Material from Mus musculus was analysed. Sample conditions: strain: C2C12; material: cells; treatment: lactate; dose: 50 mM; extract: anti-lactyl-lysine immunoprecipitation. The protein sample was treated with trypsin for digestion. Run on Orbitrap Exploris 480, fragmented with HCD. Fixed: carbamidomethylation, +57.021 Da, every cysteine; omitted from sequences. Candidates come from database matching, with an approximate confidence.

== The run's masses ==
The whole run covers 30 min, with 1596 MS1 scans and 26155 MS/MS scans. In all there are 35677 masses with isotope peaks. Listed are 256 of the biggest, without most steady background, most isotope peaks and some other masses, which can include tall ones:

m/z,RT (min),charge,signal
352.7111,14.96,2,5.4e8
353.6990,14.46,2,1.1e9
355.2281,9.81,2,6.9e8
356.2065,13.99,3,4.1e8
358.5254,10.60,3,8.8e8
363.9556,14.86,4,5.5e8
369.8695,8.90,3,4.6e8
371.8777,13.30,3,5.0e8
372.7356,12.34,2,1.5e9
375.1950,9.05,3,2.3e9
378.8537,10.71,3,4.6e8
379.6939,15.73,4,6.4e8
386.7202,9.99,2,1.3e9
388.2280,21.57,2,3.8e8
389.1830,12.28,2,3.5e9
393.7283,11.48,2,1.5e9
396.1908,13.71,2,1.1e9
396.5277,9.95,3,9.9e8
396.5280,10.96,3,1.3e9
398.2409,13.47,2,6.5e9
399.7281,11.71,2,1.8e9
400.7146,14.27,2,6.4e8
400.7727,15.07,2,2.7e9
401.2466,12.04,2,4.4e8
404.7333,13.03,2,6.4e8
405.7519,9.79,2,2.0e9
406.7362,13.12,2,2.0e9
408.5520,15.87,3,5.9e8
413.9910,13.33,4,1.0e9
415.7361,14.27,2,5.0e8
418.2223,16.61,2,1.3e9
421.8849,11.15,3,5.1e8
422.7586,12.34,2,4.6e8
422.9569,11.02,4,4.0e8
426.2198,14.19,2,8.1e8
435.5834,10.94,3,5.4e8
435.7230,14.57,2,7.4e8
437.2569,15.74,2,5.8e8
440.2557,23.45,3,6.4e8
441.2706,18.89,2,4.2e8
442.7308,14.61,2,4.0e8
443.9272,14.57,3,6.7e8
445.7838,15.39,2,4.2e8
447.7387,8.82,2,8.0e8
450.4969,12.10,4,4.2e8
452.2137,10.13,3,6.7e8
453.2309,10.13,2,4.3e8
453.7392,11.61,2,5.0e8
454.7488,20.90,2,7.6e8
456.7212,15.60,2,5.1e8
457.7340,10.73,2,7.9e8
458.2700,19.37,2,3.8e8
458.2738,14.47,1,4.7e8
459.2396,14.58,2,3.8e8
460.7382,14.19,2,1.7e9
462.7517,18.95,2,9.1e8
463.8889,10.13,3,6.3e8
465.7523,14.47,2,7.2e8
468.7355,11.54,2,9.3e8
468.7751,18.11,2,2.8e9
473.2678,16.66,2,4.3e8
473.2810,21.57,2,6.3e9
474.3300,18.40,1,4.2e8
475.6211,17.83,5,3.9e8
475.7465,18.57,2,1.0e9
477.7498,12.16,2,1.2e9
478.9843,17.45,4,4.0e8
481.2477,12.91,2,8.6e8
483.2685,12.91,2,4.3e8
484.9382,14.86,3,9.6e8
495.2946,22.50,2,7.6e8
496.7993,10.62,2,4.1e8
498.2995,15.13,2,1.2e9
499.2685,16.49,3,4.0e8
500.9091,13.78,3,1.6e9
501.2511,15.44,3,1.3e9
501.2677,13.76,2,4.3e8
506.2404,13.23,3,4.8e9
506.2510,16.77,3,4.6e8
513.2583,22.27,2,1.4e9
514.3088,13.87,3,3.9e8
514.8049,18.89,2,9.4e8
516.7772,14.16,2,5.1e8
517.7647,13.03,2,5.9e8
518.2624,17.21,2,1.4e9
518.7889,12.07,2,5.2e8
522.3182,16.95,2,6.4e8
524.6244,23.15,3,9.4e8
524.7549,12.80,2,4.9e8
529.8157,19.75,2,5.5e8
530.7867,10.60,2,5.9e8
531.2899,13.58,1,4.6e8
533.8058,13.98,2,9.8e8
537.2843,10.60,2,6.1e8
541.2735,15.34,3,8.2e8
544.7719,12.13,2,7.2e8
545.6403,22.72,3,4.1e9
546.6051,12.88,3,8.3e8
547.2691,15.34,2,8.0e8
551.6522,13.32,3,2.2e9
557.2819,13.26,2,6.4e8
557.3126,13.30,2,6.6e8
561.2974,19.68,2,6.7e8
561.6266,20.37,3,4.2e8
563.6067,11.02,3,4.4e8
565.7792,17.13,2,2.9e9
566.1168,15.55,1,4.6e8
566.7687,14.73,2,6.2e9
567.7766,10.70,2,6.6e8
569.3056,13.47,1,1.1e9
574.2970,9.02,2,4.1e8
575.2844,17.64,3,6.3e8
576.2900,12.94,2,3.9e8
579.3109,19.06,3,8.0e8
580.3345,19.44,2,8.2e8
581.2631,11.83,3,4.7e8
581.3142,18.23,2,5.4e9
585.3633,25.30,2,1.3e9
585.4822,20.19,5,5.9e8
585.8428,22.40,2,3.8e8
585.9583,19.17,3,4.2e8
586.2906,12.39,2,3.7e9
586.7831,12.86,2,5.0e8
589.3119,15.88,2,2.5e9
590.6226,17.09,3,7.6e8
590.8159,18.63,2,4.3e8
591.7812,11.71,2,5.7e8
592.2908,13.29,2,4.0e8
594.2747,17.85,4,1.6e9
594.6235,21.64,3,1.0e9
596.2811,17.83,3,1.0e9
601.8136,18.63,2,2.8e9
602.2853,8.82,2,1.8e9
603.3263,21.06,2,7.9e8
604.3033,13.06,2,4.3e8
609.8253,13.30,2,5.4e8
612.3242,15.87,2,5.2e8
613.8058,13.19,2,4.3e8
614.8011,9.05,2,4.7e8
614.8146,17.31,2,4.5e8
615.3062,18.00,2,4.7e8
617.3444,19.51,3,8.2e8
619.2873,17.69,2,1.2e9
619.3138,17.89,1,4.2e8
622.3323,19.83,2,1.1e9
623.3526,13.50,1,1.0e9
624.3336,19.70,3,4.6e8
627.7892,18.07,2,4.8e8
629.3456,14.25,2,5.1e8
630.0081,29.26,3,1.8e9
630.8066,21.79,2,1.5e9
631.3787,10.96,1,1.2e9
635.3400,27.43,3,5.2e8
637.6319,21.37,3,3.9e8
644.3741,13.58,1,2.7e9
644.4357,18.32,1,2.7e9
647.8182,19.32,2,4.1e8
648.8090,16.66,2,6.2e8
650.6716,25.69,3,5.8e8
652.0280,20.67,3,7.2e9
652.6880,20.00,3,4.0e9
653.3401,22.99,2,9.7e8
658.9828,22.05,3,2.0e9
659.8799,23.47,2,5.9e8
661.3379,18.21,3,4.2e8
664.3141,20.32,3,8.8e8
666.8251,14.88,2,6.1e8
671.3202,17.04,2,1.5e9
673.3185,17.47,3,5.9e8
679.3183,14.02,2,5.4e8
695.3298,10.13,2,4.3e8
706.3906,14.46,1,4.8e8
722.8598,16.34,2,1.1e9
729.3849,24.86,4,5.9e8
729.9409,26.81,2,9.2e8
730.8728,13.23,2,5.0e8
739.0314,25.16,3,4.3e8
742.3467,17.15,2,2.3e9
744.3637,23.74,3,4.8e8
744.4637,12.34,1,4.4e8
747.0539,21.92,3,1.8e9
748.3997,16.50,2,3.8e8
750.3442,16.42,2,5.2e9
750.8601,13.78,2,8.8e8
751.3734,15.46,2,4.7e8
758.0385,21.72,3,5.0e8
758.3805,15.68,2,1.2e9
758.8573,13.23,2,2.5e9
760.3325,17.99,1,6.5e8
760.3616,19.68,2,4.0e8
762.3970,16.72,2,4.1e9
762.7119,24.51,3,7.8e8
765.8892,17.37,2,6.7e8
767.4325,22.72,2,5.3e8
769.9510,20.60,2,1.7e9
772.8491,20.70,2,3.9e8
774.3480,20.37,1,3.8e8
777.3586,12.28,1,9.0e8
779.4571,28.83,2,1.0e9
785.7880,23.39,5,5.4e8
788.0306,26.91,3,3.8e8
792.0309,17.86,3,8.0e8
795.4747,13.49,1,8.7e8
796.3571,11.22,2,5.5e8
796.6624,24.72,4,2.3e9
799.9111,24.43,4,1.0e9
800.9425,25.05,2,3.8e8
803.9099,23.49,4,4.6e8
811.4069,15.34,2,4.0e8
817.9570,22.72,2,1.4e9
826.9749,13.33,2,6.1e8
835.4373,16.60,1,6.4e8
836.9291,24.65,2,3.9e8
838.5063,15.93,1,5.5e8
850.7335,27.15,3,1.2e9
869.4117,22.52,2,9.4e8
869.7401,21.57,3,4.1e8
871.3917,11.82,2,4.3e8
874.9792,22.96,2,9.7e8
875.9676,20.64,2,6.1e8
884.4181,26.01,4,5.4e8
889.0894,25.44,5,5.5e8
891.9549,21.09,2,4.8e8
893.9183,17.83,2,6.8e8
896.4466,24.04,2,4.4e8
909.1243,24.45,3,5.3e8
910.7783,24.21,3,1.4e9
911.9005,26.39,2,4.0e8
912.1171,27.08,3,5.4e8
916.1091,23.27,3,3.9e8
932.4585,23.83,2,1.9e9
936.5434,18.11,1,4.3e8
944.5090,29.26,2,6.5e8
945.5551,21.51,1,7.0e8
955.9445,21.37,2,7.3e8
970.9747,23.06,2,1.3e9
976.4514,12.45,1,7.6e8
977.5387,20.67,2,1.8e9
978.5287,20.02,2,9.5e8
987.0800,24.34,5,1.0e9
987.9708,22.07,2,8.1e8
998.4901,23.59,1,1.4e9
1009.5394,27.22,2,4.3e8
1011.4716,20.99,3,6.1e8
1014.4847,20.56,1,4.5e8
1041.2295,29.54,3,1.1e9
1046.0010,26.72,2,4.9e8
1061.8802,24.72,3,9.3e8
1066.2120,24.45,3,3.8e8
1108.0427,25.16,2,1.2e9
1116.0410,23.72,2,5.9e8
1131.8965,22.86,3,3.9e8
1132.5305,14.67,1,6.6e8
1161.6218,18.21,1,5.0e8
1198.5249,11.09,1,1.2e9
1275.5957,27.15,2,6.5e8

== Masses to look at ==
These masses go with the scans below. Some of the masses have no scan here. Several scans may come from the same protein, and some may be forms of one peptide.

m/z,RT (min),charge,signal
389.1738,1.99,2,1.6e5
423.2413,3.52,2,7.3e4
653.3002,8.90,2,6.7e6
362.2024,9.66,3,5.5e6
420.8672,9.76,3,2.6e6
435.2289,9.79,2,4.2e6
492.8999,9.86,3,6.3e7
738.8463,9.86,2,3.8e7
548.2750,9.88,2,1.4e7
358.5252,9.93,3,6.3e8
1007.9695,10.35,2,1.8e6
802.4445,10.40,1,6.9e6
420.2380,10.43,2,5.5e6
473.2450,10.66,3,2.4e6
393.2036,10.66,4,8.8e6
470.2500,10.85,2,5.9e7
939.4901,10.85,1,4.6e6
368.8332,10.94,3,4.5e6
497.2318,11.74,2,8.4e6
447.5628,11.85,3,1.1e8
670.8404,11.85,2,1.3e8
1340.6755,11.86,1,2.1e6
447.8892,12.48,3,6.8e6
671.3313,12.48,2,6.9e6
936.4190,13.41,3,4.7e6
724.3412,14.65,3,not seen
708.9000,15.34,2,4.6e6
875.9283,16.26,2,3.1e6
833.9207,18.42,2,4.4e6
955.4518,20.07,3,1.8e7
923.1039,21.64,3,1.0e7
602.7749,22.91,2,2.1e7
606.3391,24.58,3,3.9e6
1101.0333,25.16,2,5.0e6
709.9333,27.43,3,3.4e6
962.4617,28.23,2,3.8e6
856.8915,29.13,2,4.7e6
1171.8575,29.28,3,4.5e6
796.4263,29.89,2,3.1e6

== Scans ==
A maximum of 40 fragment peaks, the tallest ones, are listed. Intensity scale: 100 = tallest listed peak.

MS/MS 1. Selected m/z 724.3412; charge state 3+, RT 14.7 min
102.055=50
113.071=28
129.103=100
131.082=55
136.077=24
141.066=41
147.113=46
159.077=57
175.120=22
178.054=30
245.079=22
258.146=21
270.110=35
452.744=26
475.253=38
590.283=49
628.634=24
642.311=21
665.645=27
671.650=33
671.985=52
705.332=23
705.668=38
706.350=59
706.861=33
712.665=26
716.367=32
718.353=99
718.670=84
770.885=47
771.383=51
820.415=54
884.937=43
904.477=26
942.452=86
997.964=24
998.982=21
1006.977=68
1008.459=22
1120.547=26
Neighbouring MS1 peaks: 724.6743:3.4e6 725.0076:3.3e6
Hits:
  GTEDEVEKYSESVKDAQEK | 99%
Protein: Tropomyosin beta chain (Tpm2, P58774)
Peak annotations:
y1-18 129.103
y16^2 942.452
precursor-17^3 718.670
y17^2 1006.977
b2 159.077
a2 131.082
y14^2 820.415
y17^3+i 671.985
y13^2+i 771.383
imm. E 102.055
y5 590.283
y13^2 770.885
y1 147.113
y15^2 884.937
b2-18 141.066
y18^3+i 705.668
y4 475.253
b3-18 270.110
y17^3 671.650
y8 904.477
y10 1120.547
y8^2 452.744
y17-18^2 997.964
imm. Y 136.077
y16^3 628.634
y18^3 705.332
ED internal 245.079
y2-18 258.146
y11^2 642.311

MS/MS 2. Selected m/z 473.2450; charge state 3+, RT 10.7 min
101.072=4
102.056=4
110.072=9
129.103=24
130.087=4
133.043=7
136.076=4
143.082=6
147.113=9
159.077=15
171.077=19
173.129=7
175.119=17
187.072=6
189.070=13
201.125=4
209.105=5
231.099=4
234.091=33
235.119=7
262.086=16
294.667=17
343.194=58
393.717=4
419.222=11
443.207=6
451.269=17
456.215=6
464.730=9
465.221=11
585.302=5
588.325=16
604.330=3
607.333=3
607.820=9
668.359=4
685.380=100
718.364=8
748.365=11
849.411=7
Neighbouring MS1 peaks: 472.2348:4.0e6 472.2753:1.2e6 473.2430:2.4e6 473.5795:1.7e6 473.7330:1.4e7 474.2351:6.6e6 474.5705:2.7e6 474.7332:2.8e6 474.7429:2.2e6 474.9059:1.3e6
Hits:
  DAQEKLEQ[Deamidated]AEKK | 50%
Protein: Tropomyosin beta chain (Tpm2, P58774), if the peptide is right
Peak annotations:
y1-18 129.103
a2 159.077
y10-17^2 607.820
y1 147.113
b2 187.072
y1-17 130.087
imm. E 102.056
imm. Q 101.072
y5 604.330
y10-18^2 607.333

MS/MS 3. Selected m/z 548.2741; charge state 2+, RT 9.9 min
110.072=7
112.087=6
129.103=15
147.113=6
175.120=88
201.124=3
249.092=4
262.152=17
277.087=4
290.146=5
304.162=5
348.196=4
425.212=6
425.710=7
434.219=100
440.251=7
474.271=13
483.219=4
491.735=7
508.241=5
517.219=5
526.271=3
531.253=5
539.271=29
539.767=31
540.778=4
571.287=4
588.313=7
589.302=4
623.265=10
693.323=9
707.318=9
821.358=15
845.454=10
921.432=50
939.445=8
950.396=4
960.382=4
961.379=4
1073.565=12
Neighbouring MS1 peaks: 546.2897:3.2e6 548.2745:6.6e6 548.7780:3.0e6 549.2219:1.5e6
Hits:
  LDKENAIDR + a sodium ion in place of a proton (+21.982 Da) (site open) | 45%
  LDKENALDR with a sodium ion in place of a proton (+21.982 Da); the site is not settled | 45%
Protein: Tropomyosin beta chain (Tpm2, P58774) (or a close relative)
Peak annotations (first sequence):
y1 175.120
b8 921.432
precursor-17^2 539.767
precursor-18^2 539.271
y4 474.271
y7 845.454
b6 693.323
y5 588.313
y8^2 491.735
imm. R-17 112.087
y2 290.146
b4 508.241
y8-17^2 483.219
y5-17 571.287

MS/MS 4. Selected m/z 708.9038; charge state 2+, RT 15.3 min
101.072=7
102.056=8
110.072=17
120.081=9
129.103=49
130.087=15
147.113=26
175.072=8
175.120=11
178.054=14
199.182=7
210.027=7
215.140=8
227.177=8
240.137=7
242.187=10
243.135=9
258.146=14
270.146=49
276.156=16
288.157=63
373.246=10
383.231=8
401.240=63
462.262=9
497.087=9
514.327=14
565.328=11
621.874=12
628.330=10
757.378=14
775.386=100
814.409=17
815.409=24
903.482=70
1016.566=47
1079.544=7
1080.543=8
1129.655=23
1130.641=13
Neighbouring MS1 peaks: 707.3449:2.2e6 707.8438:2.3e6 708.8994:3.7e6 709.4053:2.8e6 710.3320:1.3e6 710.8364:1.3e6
Hits:
  SSILIKPSESVEK | 99%
Protein: Leucine zipper protein 1 (Luzp1, Q8R4U7)
Peak annotations:
y7 775.386
y8 903.482
b3 288.157
b4 401.240
y1-18 129.103
b3-18 270.146
y9 1016.566
y1 147.113
y10 1129.655
y2 276.156
y1-17 130.087
y2-18 258.146
y7-18 757.378
b5 514.327
y11^2 621.874
y10^2 565.328
IK internal 242.187
a4 373.246
y4 462.262
IL internal 227.177
imm. E 102.056
b4-18 383.231
b2 175.072
IL-28 internal 199.182

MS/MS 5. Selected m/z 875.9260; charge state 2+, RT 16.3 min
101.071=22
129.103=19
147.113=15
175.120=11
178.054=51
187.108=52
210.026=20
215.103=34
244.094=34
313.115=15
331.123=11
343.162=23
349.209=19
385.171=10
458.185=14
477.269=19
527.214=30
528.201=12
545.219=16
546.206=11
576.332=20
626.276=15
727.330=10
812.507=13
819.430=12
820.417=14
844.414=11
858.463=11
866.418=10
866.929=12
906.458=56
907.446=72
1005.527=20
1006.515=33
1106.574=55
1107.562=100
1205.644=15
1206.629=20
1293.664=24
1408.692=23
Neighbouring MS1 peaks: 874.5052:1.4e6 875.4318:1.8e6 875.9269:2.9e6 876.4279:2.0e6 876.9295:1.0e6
Hits:
  DVQDSVTVSN[Deamidated]EVQTTK | 90%
Protein: F-actin-capping protein subunit alpha-1 (Capza1, P47753)
Peak annotations:
y10 1107.562
y8 907.446
a2 187.108
QD internal 244.094
b2 215.103
y9 1006.515
b5-18 527.214
y12 1293.664
y13 1408.692
b3 343.162
imm. Q 101.071
y11 1206.629
y5 576.332
y4 477.269
y3 349.209
y1-18 129.103
b5 545.219
y1 147.113
b6-18 626.276
y7 820.417
b4 458.185
precursor-18^2 866.929
b5-17 528.201
b8 844.414
b7-18 727.330

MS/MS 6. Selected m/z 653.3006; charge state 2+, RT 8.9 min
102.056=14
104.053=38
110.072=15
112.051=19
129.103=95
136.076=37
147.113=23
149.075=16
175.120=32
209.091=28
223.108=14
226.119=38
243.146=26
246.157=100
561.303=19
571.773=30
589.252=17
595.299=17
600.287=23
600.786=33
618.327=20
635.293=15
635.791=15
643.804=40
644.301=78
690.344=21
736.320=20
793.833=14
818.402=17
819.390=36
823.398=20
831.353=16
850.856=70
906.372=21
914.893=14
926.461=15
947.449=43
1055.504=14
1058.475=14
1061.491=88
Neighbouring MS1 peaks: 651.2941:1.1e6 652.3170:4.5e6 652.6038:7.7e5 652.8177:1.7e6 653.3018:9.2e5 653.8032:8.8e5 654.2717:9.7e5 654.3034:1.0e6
Hits:
  YSESVKDAQEK with a sodium ion in place of a proton (+21.982 Da) (unlocalised) | 75%
Protein: Tropomyosin beta chain (Tpm2, P58774), if the peptide is right
Peak annotations:
y1-18 129.103
precursor-18^2 644.301
imm. Y 136.076
y10^2 571.773
y1 147.113
b7 831.353
y8 926.461
a2 223.108
y9 1055.504
imm. E 102.056

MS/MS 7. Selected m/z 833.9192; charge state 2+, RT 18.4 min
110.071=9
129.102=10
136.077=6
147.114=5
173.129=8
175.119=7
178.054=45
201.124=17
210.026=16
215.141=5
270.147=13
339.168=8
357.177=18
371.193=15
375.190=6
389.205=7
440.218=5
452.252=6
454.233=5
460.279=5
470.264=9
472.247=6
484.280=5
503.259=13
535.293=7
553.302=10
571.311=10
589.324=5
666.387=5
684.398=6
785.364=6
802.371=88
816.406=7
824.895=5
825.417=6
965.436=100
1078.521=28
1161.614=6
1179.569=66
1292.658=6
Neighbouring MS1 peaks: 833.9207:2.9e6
Hits:
  VTSSITIYPSDSSGPR | 99%
Protein: Leucine zipper protein 1 (Luzp1, Q8R4U7)
Peak annotations:
y9 965.436
y8 802.371
y11 1179.569
y10 1078.521
b4-18 357.177
b2 201.124
y5 503.259
b3-18 270.147
b6-18 571.311
b5-18 470.264
a2 173.129
y1 175.119
TSSI internal 389.205
b4 375.190
imm. Y 136.077
b7-18 684.398
y12 1292.658
IT internal 215.141
b6 589.324

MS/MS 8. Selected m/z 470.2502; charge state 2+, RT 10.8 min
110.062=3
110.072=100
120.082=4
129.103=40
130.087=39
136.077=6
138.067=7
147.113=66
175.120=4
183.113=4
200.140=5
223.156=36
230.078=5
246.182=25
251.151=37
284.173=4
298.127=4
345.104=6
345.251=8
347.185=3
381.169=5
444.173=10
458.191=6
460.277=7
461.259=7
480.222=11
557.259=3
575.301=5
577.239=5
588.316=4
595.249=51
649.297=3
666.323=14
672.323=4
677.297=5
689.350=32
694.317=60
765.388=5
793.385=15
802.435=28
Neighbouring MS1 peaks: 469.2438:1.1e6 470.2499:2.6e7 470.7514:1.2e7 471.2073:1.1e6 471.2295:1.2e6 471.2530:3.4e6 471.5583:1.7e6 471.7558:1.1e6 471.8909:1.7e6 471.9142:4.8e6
Hits:
  HLNDDVVK | 99%
Protein: Caveolin-1 (Cav1, P49817)
Peak annotations:
imm. H 110.072
y1 147.113
b6 694.317
b5 595.249
y1-18 129.103
y1-17 130.087
b2 251.151
a2 223.156
y6 689.350
y7 802.435
y2 246.182
b7 793.385
a6 666.323
b4 480.222
NDDV internal 444.173
y3 345.251
y4 460.277
NDD internal 345.104
LNDD internal 458.191
b5-18 577.239
a7 765.388
ND internal 230.078
b6-17 677.297
y5 575.301
y6-17 672.323
b5^2 298.127
b3-18 347.185

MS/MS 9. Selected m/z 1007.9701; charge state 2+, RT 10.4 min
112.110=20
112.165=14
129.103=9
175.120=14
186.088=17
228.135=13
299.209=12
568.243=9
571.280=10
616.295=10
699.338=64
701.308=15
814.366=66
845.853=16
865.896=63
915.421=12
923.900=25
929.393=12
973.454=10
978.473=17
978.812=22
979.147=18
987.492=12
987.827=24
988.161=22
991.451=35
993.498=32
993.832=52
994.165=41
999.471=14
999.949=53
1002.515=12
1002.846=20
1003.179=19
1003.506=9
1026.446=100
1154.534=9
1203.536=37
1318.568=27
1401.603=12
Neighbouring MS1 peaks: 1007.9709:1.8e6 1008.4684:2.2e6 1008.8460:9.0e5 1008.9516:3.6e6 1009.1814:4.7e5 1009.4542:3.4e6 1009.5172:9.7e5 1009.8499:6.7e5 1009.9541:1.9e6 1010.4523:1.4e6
Hits:
  GQVPGHASQGTQAVESSCSK | 60%
Protein: Leucine zipper protein 1 (Luzp1, Q8R4U7), if the peptide is right
Peak annotations:
y17^2 865.896
b2 186.088
precursor-17^2 999.471
y18^2 915.421
y1-18 129.103
y5 568.243

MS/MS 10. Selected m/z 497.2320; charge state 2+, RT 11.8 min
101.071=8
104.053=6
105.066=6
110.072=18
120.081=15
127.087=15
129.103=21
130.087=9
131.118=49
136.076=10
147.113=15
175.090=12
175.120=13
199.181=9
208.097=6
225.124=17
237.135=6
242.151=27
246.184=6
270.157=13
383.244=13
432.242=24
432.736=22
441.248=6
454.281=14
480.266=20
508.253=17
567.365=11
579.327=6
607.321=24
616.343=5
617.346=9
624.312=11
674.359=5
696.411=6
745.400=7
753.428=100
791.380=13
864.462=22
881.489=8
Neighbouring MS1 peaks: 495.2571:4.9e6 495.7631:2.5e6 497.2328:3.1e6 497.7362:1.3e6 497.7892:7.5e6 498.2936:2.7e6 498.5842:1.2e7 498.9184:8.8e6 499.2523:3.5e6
Hits:
  AMADEVTEK | 65%
Protein: Caveolin-1 (Cav1, P49817), if the peptide is right
Peak annotations:
y1-18 129.103
y1 147.113
y7 791.380
a2 175.090
y1-17 130.087
imm. M 104.053

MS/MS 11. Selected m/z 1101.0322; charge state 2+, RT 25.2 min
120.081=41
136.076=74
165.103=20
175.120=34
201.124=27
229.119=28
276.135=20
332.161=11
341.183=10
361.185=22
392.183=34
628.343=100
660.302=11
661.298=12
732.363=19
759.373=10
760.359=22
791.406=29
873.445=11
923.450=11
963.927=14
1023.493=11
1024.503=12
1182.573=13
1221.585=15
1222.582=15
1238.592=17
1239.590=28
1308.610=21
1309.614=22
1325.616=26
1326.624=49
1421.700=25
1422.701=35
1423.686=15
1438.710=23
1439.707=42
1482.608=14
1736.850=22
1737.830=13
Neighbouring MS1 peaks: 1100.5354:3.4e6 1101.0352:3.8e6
Hits:
  DLFANTVLSGGSTM[Oxidation]YPGIADR | 90%
Protein: Beta-actin-like protein 2 (Actbl2, Q8BFZ3)
Peak annotations:
y6 628.343
imm. Y 136.076
imm. F 120.081
y1 175.120
y7 791.406
b2 229.119
a2 201.124
y3 361.185
y17-17 1737.830

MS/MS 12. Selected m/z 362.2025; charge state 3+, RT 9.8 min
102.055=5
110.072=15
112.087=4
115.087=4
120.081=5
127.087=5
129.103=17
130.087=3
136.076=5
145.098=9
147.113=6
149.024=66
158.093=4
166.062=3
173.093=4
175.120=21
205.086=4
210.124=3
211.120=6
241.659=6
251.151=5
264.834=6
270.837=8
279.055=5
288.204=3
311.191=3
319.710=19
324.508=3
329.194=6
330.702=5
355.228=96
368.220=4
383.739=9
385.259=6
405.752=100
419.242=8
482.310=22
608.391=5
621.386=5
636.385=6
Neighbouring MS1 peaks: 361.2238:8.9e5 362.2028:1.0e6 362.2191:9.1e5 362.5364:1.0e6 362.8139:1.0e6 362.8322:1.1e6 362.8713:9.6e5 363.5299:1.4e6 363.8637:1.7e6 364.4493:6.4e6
Hits:
  IHTGEKPFR | 90%
Protein: Zinc finger protein 148 (Znf148, Q61624) (or a close relative)
Peak annotations:
y1 175.120
imm. H 110.072
y3 419.242
imm. F 120.081
imm. E 102.055
b2 251.151
imm. R-17 112.087
y1-17 158.093
y3^2 210.124
y8^3 324.508

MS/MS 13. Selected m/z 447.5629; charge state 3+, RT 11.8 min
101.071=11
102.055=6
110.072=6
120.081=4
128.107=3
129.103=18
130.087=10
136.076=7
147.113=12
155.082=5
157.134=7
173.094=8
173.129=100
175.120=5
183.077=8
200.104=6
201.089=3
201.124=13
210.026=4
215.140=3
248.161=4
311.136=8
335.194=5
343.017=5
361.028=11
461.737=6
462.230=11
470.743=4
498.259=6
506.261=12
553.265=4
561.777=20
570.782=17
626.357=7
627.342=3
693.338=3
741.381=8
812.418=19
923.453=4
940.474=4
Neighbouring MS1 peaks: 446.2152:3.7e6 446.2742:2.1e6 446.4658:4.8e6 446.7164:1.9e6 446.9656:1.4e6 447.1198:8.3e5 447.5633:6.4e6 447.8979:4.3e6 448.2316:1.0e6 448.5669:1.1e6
Hits:
  SLEAQADKYSTK | 99%
Protein: Tropomyosin beta chain (Tpm2, P58774)
Peak annotations:
a2 173.129
y10-18^2 561.777
y7 812.418
y1-18 129.103
y10^2 570.782
b2 201.124
y1 147.113
y9^2 506.261
y8-17^2 462.230
imm. Q 101.071
y1-17 130.087
EA-18 internal 183.077
y6 741.381
EA-28 internal 173.094
imm. Y 136.076
y5 626.357
imm. E 102.055
y4 498.259
AQ internal 200.104
y8-18^2 461.737
y3 335.194
y2 248.161
y8 940.474
y8^2 470.743
y8-17 923.453
EA internal 201.089

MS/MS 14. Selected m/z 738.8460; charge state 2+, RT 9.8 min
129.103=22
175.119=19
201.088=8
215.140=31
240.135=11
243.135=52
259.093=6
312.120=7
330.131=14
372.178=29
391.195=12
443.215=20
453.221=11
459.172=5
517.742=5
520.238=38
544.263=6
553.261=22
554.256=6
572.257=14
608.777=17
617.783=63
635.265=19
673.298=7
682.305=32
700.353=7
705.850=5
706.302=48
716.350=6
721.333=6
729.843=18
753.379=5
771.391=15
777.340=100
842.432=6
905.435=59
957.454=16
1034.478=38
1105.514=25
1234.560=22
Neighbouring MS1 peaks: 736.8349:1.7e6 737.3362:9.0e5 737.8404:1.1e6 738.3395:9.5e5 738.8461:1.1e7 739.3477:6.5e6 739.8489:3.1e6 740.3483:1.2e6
Hits:
  LEEAEKAADESER | 99%
Protein: Tropomyosin beta chain (Tpm2, P58774) (or a close relative)
Peak annotations:
y7 777.340
y11^2 617.783
y8 905.435
b2 243.135
y6 706.302
y4 520.238
y9 1034.478
y12^2 682.305
a2 215.140
b3 372.178
y10 1105.514
y11 1234.560
y10^2 553.261
b4 443.215
y1 175.119
y5 635.265
precursor-18^2 729.843
y11-18^2 608.777
b9 957.454
b7 771.391
b5 572.257
EEA internal 330.131
y3 391.195
y8^2 453.221
EA internal 201.088
y12-18^2 673.298
b6 700.353
EEA-18 internal 312.120
b8 842.432
a5 544.263
EE internal 259.093
b7-18 753.379
EEAE internal 459.172
y9^2 517.742

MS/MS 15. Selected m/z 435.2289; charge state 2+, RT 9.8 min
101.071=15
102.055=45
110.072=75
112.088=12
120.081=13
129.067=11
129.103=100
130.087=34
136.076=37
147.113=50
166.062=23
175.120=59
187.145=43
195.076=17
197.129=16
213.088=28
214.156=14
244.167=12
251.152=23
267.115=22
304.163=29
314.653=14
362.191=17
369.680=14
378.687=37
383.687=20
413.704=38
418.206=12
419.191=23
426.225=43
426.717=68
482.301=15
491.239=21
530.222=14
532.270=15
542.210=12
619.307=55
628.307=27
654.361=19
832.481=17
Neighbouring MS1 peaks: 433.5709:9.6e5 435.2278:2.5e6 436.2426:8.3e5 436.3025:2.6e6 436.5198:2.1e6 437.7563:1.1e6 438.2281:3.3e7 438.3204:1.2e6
Hits:
  IHSLEDR | 98%
Protein: EMILIN-2 (Emilin2, Q8K482)
Peak annotations:
imm. H 110.072
precursor-17^2 426.717
y1 175.120
y5 619.307
imm. E 102.055
precursor-18^2 426.225
y6^2 378.687
b2 251.152
y3 419.191
y4 532.270
y6-18^2 369.680
imm. R-17 112.088

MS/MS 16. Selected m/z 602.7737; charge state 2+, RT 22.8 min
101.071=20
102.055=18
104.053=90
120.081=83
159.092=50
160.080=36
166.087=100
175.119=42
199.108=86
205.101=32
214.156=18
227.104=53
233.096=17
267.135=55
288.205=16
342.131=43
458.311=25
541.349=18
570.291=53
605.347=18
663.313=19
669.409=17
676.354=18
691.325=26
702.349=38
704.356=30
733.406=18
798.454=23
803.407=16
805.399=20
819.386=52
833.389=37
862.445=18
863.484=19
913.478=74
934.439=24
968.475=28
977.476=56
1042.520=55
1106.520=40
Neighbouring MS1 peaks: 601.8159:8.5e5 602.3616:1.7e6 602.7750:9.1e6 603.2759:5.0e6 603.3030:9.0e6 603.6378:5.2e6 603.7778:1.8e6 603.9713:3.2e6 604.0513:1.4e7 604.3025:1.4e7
Hits:
  DEAQGDLAEEK | 60%
Protein: Smoothelin-like protein 1 (Smtnl1, Q99LM3), if the peptide is right
Peak annotations:
y6 704.356
imm. Q 101.071
imm. E 102.055

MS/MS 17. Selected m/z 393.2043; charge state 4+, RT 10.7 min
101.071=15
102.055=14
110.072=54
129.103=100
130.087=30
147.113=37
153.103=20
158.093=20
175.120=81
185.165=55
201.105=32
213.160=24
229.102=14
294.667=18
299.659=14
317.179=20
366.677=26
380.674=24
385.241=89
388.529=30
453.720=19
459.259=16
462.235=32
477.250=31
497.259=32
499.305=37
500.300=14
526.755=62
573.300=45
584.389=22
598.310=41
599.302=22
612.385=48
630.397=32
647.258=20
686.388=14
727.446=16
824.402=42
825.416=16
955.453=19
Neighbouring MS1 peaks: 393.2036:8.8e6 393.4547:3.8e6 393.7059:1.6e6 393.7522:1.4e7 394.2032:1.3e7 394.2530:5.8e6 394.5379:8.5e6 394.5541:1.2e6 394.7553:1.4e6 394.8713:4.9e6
Hits:
  HGHEGEIVITGQHR | 90%
Protein: Activating signal cointegrator 1 complex subunit 1 (Ascc1, Q9D8Z1)
Peak annotations:
y1 175.120
imm. H 110.072
y5 598.310
y4 497.259
b7^2 380.674
y1-17 158.093
b6 647.258
imm. Q 101.071
y5^2 299.659
imm. E 102.055

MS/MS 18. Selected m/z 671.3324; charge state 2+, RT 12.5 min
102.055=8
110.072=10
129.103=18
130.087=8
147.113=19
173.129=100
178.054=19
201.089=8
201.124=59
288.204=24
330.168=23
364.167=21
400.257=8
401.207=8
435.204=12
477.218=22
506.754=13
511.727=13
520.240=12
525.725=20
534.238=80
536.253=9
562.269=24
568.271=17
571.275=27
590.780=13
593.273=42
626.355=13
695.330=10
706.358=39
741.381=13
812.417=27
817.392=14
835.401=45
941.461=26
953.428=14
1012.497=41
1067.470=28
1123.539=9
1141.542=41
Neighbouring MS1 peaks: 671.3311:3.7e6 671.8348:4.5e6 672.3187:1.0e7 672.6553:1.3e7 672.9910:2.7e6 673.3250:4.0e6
Relative to scan 13, the neutral mass is about 0.98 Da heavier. The peaks in common include that scan's b2, y1, y5, y6 and y7. Moved by the same mass, divided by the ion's charge: scan 13's y8 to 941.461, y9^2 to 506.754, y10^2 to 571.275.
Hits:
  SLEAQ[Deamidated]ADKYSTK | 99%
Protein: Tropomyosin beta chain (Tpm2, P58774)
Peak annotations:
a2 173.129
b2 201.124
y9 1012.497
y10 1141.542
y7 812.417
y10^2 571.275
y8 941.461
y10-18^2 562.269
b3 330.168
y1 147.113
y1-18 129.103
y6 741.381
y5 626.355
y9^2 506.754
y10-18 1123.539
b4 401.207
imm. E 102.055
y1-17 130.087
EA internal 201.089

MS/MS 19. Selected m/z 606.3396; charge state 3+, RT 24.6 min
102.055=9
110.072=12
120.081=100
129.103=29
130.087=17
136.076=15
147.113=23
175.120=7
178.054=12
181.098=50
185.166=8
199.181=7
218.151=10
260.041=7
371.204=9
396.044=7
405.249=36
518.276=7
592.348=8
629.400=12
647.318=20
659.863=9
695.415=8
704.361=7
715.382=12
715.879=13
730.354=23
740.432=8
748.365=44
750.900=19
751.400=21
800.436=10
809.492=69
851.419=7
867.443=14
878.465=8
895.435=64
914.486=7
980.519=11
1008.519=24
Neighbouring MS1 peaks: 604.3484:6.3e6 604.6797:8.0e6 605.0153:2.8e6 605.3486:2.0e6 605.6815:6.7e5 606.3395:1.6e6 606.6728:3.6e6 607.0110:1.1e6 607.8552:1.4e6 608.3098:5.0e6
Hits:
  RVDFETVLPMLQAVAK | 75%
Peak annotations:
imm. F 120.081
b6 748.365
y1-18 129.103
b6-18 730.354
y1 147.113
b13^2+i 751.400
b5 647.318
b13^2 750.900
y1-17 130.087
b12^2+i 715.879
b12^2 715.382
y6 629.400
b14^2 800.436
y2 218.151
b3 371.204
imm. E 102.055
b4 518.276

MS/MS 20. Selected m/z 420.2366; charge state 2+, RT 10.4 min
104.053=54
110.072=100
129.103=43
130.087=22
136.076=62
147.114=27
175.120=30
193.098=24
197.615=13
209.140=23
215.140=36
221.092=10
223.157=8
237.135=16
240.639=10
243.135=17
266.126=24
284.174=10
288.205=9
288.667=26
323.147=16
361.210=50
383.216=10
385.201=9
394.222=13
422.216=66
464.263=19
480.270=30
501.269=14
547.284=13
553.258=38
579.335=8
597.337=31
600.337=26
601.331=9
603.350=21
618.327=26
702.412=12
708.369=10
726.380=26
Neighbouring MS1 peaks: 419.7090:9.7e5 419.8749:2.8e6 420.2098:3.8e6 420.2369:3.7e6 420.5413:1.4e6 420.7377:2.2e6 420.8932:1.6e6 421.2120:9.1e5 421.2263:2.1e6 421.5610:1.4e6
Hits:
  LEEALHK | 95%
Protein: Sorting nexin (Snx18, Q8C788)
Peak annotations:
imm. H 110.072
y1-18 129.103
a2 215.140
y5 597.337
y1 147.114
y6 726.380
y1-17 130.087
b2 243.135
y6-18 708.369
y2 284.174
y5-18 579.335

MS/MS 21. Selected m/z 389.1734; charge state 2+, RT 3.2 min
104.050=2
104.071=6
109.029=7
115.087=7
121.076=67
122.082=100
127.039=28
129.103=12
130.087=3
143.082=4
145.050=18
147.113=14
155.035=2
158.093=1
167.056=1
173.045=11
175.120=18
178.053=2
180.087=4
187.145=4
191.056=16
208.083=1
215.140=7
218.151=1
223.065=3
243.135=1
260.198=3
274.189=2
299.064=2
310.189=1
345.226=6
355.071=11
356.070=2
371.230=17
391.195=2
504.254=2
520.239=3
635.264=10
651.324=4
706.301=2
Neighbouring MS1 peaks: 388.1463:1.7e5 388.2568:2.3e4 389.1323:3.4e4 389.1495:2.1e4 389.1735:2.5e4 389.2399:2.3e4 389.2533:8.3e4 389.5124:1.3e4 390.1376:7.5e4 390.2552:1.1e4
Against scan 14, the neutral mass is about 699.35 Da lighter. The peaks in common include that scan's y1, y3, y4, y5 and y6. Moved by the same mass: scan 14's b8 to 143.082 (b2 here).
Hits:
  AADESER | 90%
Protein: Tropomyosin beta chain (Tpm2, P58774) (or a close relative)
Peak annotations:
y1 175.120
y5 635.264
a2 115.087
b2 143.082
y4 520.239
y6 706.301
y3 391.195
y1-17 158.093

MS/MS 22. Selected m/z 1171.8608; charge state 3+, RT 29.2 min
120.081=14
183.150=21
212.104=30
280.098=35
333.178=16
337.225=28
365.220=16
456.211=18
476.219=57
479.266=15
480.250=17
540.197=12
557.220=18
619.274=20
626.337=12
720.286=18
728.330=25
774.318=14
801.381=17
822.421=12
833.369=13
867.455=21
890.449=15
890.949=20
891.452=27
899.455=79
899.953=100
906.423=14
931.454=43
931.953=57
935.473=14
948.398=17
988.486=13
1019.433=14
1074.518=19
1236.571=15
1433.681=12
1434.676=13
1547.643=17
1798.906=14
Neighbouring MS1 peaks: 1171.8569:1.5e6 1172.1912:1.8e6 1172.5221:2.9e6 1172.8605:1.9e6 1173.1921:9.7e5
Hits: no reliable match

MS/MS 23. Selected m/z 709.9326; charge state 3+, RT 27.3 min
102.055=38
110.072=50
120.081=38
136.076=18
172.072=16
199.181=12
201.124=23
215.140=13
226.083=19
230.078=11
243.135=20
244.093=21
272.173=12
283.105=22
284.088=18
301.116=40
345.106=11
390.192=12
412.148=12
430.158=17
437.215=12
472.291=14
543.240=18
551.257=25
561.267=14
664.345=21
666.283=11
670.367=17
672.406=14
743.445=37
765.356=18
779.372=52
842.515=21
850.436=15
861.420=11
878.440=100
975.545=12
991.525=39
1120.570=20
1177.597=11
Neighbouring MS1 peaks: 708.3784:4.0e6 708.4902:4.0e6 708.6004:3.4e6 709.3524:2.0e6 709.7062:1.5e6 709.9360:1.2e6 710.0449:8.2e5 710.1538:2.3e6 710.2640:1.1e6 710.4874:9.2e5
Hits: no reliable match

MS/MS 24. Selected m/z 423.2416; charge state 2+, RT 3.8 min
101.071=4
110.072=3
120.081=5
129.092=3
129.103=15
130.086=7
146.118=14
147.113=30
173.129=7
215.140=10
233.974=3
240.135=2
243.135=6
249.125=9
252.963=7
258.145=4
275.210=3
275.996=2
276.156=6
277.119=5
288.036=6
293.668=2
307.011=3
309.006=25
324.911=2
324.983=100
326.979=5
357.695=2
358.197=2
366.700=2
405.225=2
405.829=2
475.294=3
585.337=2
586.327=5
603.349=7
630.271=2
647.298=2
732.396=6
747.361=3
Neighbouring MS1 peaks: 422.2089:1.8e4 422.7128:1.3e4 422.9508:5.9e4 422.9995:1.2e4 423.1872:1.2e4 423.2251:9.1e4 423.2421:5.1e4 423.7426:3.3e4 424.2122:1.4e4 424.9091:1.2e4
Hits:
  LEQAEKK | 95%
Protein: Tropomyosin beta chain (Tpm2, P58774)
Peak annotations:
y1 147.113
y1-18 129.103
a2 215.140
y5 603.349
y1-17 130.086
y6 732.396
b2 243.135
y5-17 586.327
imm. Q 101.071
y2 275.210
y4 475.294
y5-18 585.337
y6^2 366.700
y6-18^2 357.695
y5-17^2 293.668

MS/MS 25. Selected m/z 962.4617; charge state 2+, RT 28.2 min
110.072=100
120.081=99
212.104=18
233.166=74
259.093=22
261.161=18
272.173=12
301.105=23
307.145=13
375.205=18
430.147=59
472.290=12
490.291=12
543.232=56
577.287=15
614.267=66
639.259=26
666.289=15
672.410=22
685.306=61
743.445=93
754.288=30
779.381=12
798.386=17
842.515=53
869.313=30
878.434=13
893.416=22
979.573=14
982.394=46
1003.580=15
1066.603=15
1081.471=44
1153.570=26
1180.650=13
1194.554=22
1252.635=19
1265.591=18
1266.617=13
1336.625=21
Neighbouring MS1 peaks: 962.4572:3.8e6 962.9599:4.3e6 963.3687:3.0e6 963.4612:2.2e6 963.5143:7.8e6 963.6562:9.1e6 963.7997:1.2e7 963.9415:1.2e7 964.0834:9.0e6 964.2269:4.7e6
Hits:
  VDDELTALVVDN[Deamidated]GSGMCK | 40%
Protein: Beta-actin-like protein 2 (Actbl2, Q8BFZ3), if the peptide is right
Peak annotations:
y7 754.288
y8 869.313
y6 639.259
y2 307.145

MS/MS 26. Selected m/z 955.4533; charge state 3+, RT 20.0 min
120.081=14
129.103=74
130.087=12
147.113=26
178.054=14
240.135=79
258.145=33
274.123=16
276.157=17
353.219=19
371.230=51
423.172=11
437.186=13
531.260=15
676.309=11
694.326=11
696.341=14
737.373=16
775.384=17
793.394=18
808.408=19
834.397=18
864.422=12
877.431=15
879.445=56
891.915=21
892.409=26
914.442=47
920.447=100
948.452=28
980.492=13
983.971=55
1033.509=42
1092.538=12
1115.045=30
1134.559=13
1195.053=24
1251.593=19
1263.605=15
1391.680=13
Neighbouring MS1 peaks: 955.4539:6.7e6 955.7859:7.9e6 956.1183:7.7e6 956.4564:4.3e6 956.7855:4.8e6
Hits:
  EKLCYVALDFEQ[Deamidated]EM[Oxidation]VTAAASSSLER | 55%
  EKLCYVALDFEQEM[Oxidation]VTAAASSSLER with an M+1 precursor | 30%
Protein: Beta-actin-like protein 2 (Actbl2, Q8BFZ3)
Peak annotations (first sequence):
b2-18 240.135
b3 371.230
b2 258.145
b3-18 353.219
b6 793.394
b6-18 775.384
b4 531.260
imm. F 120.081
LCY internal 437.186
b7 864.422
b9 1092.538
CYV internal 423.172
b5 694.326
b5-18 676.309

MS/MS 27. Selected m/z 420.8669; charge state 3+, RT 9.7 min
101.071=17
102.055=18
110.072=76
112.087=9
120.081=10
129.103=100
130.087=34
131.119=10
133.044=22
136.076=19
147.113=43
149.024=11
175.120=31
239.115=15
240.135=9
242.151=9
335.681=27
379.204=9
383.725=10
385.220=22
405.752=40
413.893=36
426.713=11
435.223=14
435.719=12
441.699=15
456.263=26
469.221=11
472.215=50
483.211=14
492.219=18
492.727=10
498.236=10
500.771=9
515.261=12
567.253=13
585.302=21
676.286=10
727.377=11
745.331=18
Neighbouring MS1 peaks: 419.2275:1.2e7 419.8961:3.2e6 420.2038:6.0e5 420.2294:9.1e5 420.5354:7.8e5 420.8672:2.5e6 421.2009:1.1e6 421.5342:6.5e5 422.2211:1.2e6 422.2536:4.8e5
Hits:
  RAEDLCHTMK | 99%
Protein: Leucine zipper protein 1 (Luzp1, Q8R4U7)
Peak annotations:
y1-18 129.103
imm. H 110.072
b4 472.215
y1 147.113
y1-17 130.087
imm. C(cam) 133.044
b5 585.302
imm. E 102.055
b8^2 492.219
b6 745.331
b7^2 441.699
b8-18^2 483.211
y5 676.286
imm. R-17 112.087
y3 379.204

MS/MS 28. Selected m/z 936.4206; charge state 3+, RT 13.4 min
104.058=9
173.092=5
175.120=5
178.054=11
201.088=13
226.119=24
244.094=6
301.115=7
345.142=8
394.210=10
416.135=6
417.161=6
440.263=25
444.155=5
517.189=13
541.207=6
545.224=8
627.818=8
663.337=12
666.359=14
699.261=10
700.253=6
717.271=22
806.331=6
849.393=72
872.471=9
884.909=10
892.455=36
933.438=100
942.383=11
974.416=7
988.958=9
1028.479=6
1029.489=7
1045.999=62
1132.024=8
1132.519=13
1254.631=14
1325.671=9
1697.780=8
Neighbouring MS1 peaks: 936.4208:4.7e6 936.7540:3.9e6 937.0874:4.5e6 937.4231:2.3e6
Hits:
  AETDQGDPQPAPCDAPAGHPEPEPPAR | 99%
Protein: EF-hand domain-containing protein D1 (Efhd1, Q9D4J1)
Peak annotations:
y18^2 933.438
y16^2 849.393
y20^2 1045.999
y8 892.455
y4 440.263
PQ internal 226.119
b7 717.271
y6 666.359
y12 1254.631
b2 201.088
y22^2+i 1132.519
y13^2 663.337
b9 942.383
b7-18 699.261
y17^2 884.909
PQPA internal 394.210
y13 1325.671
y19-17^2 988.958
y12^2 627.818
TDQ internal 345.142
b5 545.224
y16 1697.780
y22^2 1132.024
DQG internal 301.115
b4 417.161
b7-17 700.253
DQ internal 244.094
PAPCD internal 541.207
y1 175.120
a2 173.092
APCD internal 444.155

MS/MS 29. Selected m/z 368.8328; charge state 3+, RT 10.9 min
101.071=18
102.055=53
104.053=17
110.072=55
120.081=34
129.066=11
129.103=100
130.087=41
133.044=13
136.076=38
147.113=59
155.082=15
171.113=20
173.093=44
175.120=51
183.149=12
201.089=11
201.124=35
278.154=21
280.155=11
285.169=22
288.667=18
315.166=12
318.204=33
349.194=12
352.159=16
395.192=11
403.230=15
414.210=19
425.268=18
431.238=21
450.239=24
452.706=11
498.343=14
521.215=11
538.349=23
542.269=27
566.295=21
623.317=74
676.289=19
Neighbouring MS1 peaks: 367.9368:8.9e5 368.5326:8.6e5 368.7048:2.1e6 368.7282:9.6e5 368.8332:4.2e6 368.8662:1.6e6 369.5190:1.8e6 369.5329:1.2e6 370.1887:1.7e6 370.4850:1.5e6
Hits:
  AEDLCHTMK | 99%
Protein: Leucine zipper protein 1 (Luzp1, Q8R4U7)
Peak annotations:
y1-18 129.103
y1 147.113
imm. H 110.072
imm. E 102.055
a2 173.093
y1-17 130.087
y2 278.154
y5 676.289
imm. M 104.053
imm. C(cam) 133.044
y6^2 395.192
y7^2 452.706
b2 201.089

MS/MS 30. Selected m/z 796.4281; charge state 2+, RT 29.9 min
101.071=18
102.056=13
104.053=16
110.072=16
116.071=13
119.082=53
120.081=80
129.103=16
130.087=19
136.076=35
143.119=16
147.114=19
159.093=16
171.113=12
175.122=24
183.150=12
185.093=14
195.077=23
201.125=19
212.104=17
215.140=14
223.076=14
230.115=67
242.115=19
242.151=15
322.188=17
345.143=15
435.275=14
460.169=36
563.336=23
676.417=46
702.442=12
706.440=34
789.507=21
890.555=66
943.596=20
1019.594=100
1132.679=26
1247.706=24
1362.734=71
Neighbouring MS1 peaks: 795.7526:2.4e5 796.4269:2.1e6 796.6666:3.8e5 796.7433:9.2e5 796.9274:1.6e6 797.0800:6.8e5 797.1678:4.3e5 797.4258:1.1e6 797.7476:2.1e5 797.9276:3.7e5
Hits:
  TQDDIETILQLFR | 90%
Protein: KN motif and ankyrin repeat domain-containing protein 2 (Kank2, Q8BX02)
Peak annotations:
y8 1019.594
imm. F 120.081
y11 1362.734
b2 230.115
y7 890.555
y5 676.417
b4 460.169
y9 1132.679
y1 175.122
y10 1247.706
y4 563.336
y6 789.507
imm. Q 101.071
b2-18 212.104
y2 322.188
b3 345.143
LQ internal 242.151
y3 435.275
TI internal 215.140
imm. E 102.056

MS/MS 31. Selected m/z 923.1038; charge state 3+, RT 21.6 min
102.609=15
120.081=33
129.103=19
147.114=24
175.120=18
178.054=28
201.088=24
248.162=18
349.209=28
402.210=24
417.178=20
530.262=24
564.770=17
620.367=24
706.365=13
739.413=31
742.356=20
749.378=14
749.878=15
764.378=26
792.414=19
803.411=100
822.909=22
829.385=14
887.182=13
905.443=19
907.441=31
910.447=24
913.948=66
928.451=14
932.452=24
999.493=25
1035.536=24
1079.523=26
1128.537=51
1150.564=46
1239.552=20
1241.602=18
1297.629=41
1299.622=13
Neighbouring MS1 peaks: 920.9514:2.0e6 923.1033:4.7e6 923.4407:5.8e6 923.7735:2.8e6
Hits: no reliable match

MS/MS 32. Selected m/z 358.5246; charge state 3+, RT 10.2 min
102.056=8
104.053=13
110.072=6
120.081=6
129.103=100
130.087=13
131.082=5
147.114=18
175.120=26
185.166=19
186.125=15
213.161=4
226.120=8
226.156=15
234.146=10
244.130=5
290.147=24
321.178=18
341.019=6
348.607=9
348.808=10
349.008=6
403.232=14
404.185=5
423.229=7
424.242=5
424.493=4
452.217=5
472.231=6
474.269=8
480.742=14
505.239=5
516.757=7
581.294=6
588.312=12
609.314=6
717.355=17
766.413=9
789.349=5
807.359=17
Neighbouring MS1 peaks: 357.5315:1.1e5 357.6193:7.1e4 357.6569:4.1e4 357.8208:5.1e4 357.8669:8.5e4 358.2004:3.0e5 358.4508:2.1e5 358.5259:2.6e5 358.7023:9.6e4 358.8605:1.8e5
Hits:
  LDKENAIDR | 50%
  LDKENALDR | 50%
Protein: Tropomyosin beta chain (Tpm2, P58774) (or a close relative)
Peak annotations (first sequence):
y1 175.120
y2 290.147
y6 717.355
y3 403.232
y8^2 480.742
y5 588.312
b7-18 766.413
imm. E 102.056
y4 474.269
y7^2 423.229
y8-17^2 472.231

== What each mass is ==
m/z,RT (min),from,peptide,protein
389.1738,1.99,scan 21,AADESER,Tpm2 (or a close relative)
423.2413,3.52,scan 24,LEQAEKK,Tpm2
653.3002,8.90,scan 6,YSESVKDAQEK with a sodium ion in place of a proton (+21.982 Da); the site is not settled (uncertain),"Tpm2, if the peptide is right"
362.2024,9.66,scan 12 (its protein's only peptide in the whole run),IHTGEKPFR,Znf148 (or a close relative) (rests on one peptide)
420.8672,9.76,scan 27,RAEDLCHTMK,Luzp1
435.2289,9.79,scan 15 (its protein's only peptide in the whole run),IHSLEDR,Emilin2 (rests on one peptide)
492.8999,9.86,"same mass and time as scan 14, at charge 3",LEEAEKAADESER,Tpm2 (or a close relative)
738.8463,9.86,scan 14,LEEAEKAADESER,Tpm2 (or a close relative)
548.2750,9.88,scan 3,"LDKENAIDR, carrying a sodium ion in place of a proton (+21.982 Da) at an undetermined site (I or L uncertain)",Tpm2 (or a close relative)
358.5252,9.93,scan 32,LDKENAIDR (I or L uncertain),Tpm2 (or a close relative)
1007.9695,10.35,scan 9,GQVPGHASQGTQAVESSCSK (uncertain),"Luzp1, if the peptide is right"
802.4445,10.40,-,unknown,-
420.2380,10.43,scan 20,LEEALHK,Snx18
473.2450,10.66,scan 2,DAQEKLEQ[Deamidated]AEKK (uncertain),"Tpm2, if the peptide is right"
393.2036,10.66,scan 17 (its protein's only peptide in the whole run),HGHEGEIVITGQHR,Ascc1 (rests on one peptide)
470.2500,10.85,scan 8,HLNDDVVK,Cav1
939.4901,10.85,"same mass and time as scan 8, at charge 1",HLNDDVVK,Cav1
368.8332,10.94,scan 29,AEDLCHTMK,Luzp1
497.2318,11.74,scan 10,AMADEVTEK (uncertain),"Cav1, if the peptide is right"
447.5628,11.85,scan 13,SLEAQADKYSTK,Tpm2
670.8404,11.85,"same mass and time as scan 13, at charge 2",SLEAQADKYSTK,Tpm2
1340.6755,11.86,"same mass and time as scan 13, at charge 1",SLEAQADKYSTK,Tpm2
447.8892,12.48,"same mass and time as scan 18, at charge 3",SLEAQ[Deamidated]ADKYSTK,Tpm2
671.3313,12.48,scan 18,SLEAQ[Deamidated]ADKYSTK,Tpm2
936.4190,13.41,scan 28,AETDQGDPQPAPCDAPAGHPEPEPPAR,Efhd1
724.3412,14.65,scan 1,GTEDEVEKYSESVKDAQEK,Tpm2
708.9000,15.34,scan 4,SSILIKPSESVEK,Luzp1
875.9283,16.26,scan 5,DVQDSVTVSN[Deamidated]EVQTTK,Capza1
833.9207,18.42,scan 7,VTSSITIYPSDSSGPR,Luzp1
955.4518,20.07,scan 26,EKLCYVALDFEQ[Deamidated]EM[Oxidation]VTAAASSSLER (uncertain),Actbl2
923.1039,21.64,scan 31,unknown,-
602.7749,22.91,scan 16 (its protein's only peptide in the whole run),DEAQGDLAEEK (uncertain),"Smtnl1, if the peptide is right (rests on one peptide)"
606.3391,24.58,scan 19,RVDFETVLPMLQAVAK (uncertain),-
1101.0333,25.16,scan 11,DLFANTVLSGGSTM[Oxidation]YPGIADR,Actbl2
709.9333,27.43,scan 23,unknown,-
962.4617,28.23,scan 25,VDDELTALVVDN[Deamidated]GSGMCK (only a guess),"Actbl2, if the peptide is right"
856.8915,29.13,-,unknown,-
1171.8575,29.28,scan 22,unknown,-
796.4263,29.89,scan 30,TQDDIETILQLFR,Kank2

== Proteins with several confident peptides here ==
- Scans 1, 3, 13, 14, 18, 21, 24 and 32: 6 peptides of Tropomyosin beta chain (Tpm2, P58774). These scans cover residues 13-21, 52-77, 113-125 and 206-217 of its 284 residues. 3 of the peptides could also come from a close relative. Scans 2 and 6 may belong here too.
- Scans 4, 7, 27 and 29: 4 peptides of Leucine zipper protein 1 (Luzp1, Q8R4U7). These scans cover residues 84-93, 793-808 and 878-890 of its 1068 residues. Scan 9 may belong here too.
- Scans 11 and 26: 2 peptides of Beta-actin-like protein 2 (Actbl2, Q8BFZ3). These scans cover residues 215-239 and 293-313 of its 376 residues. Scan 25 may belong here too.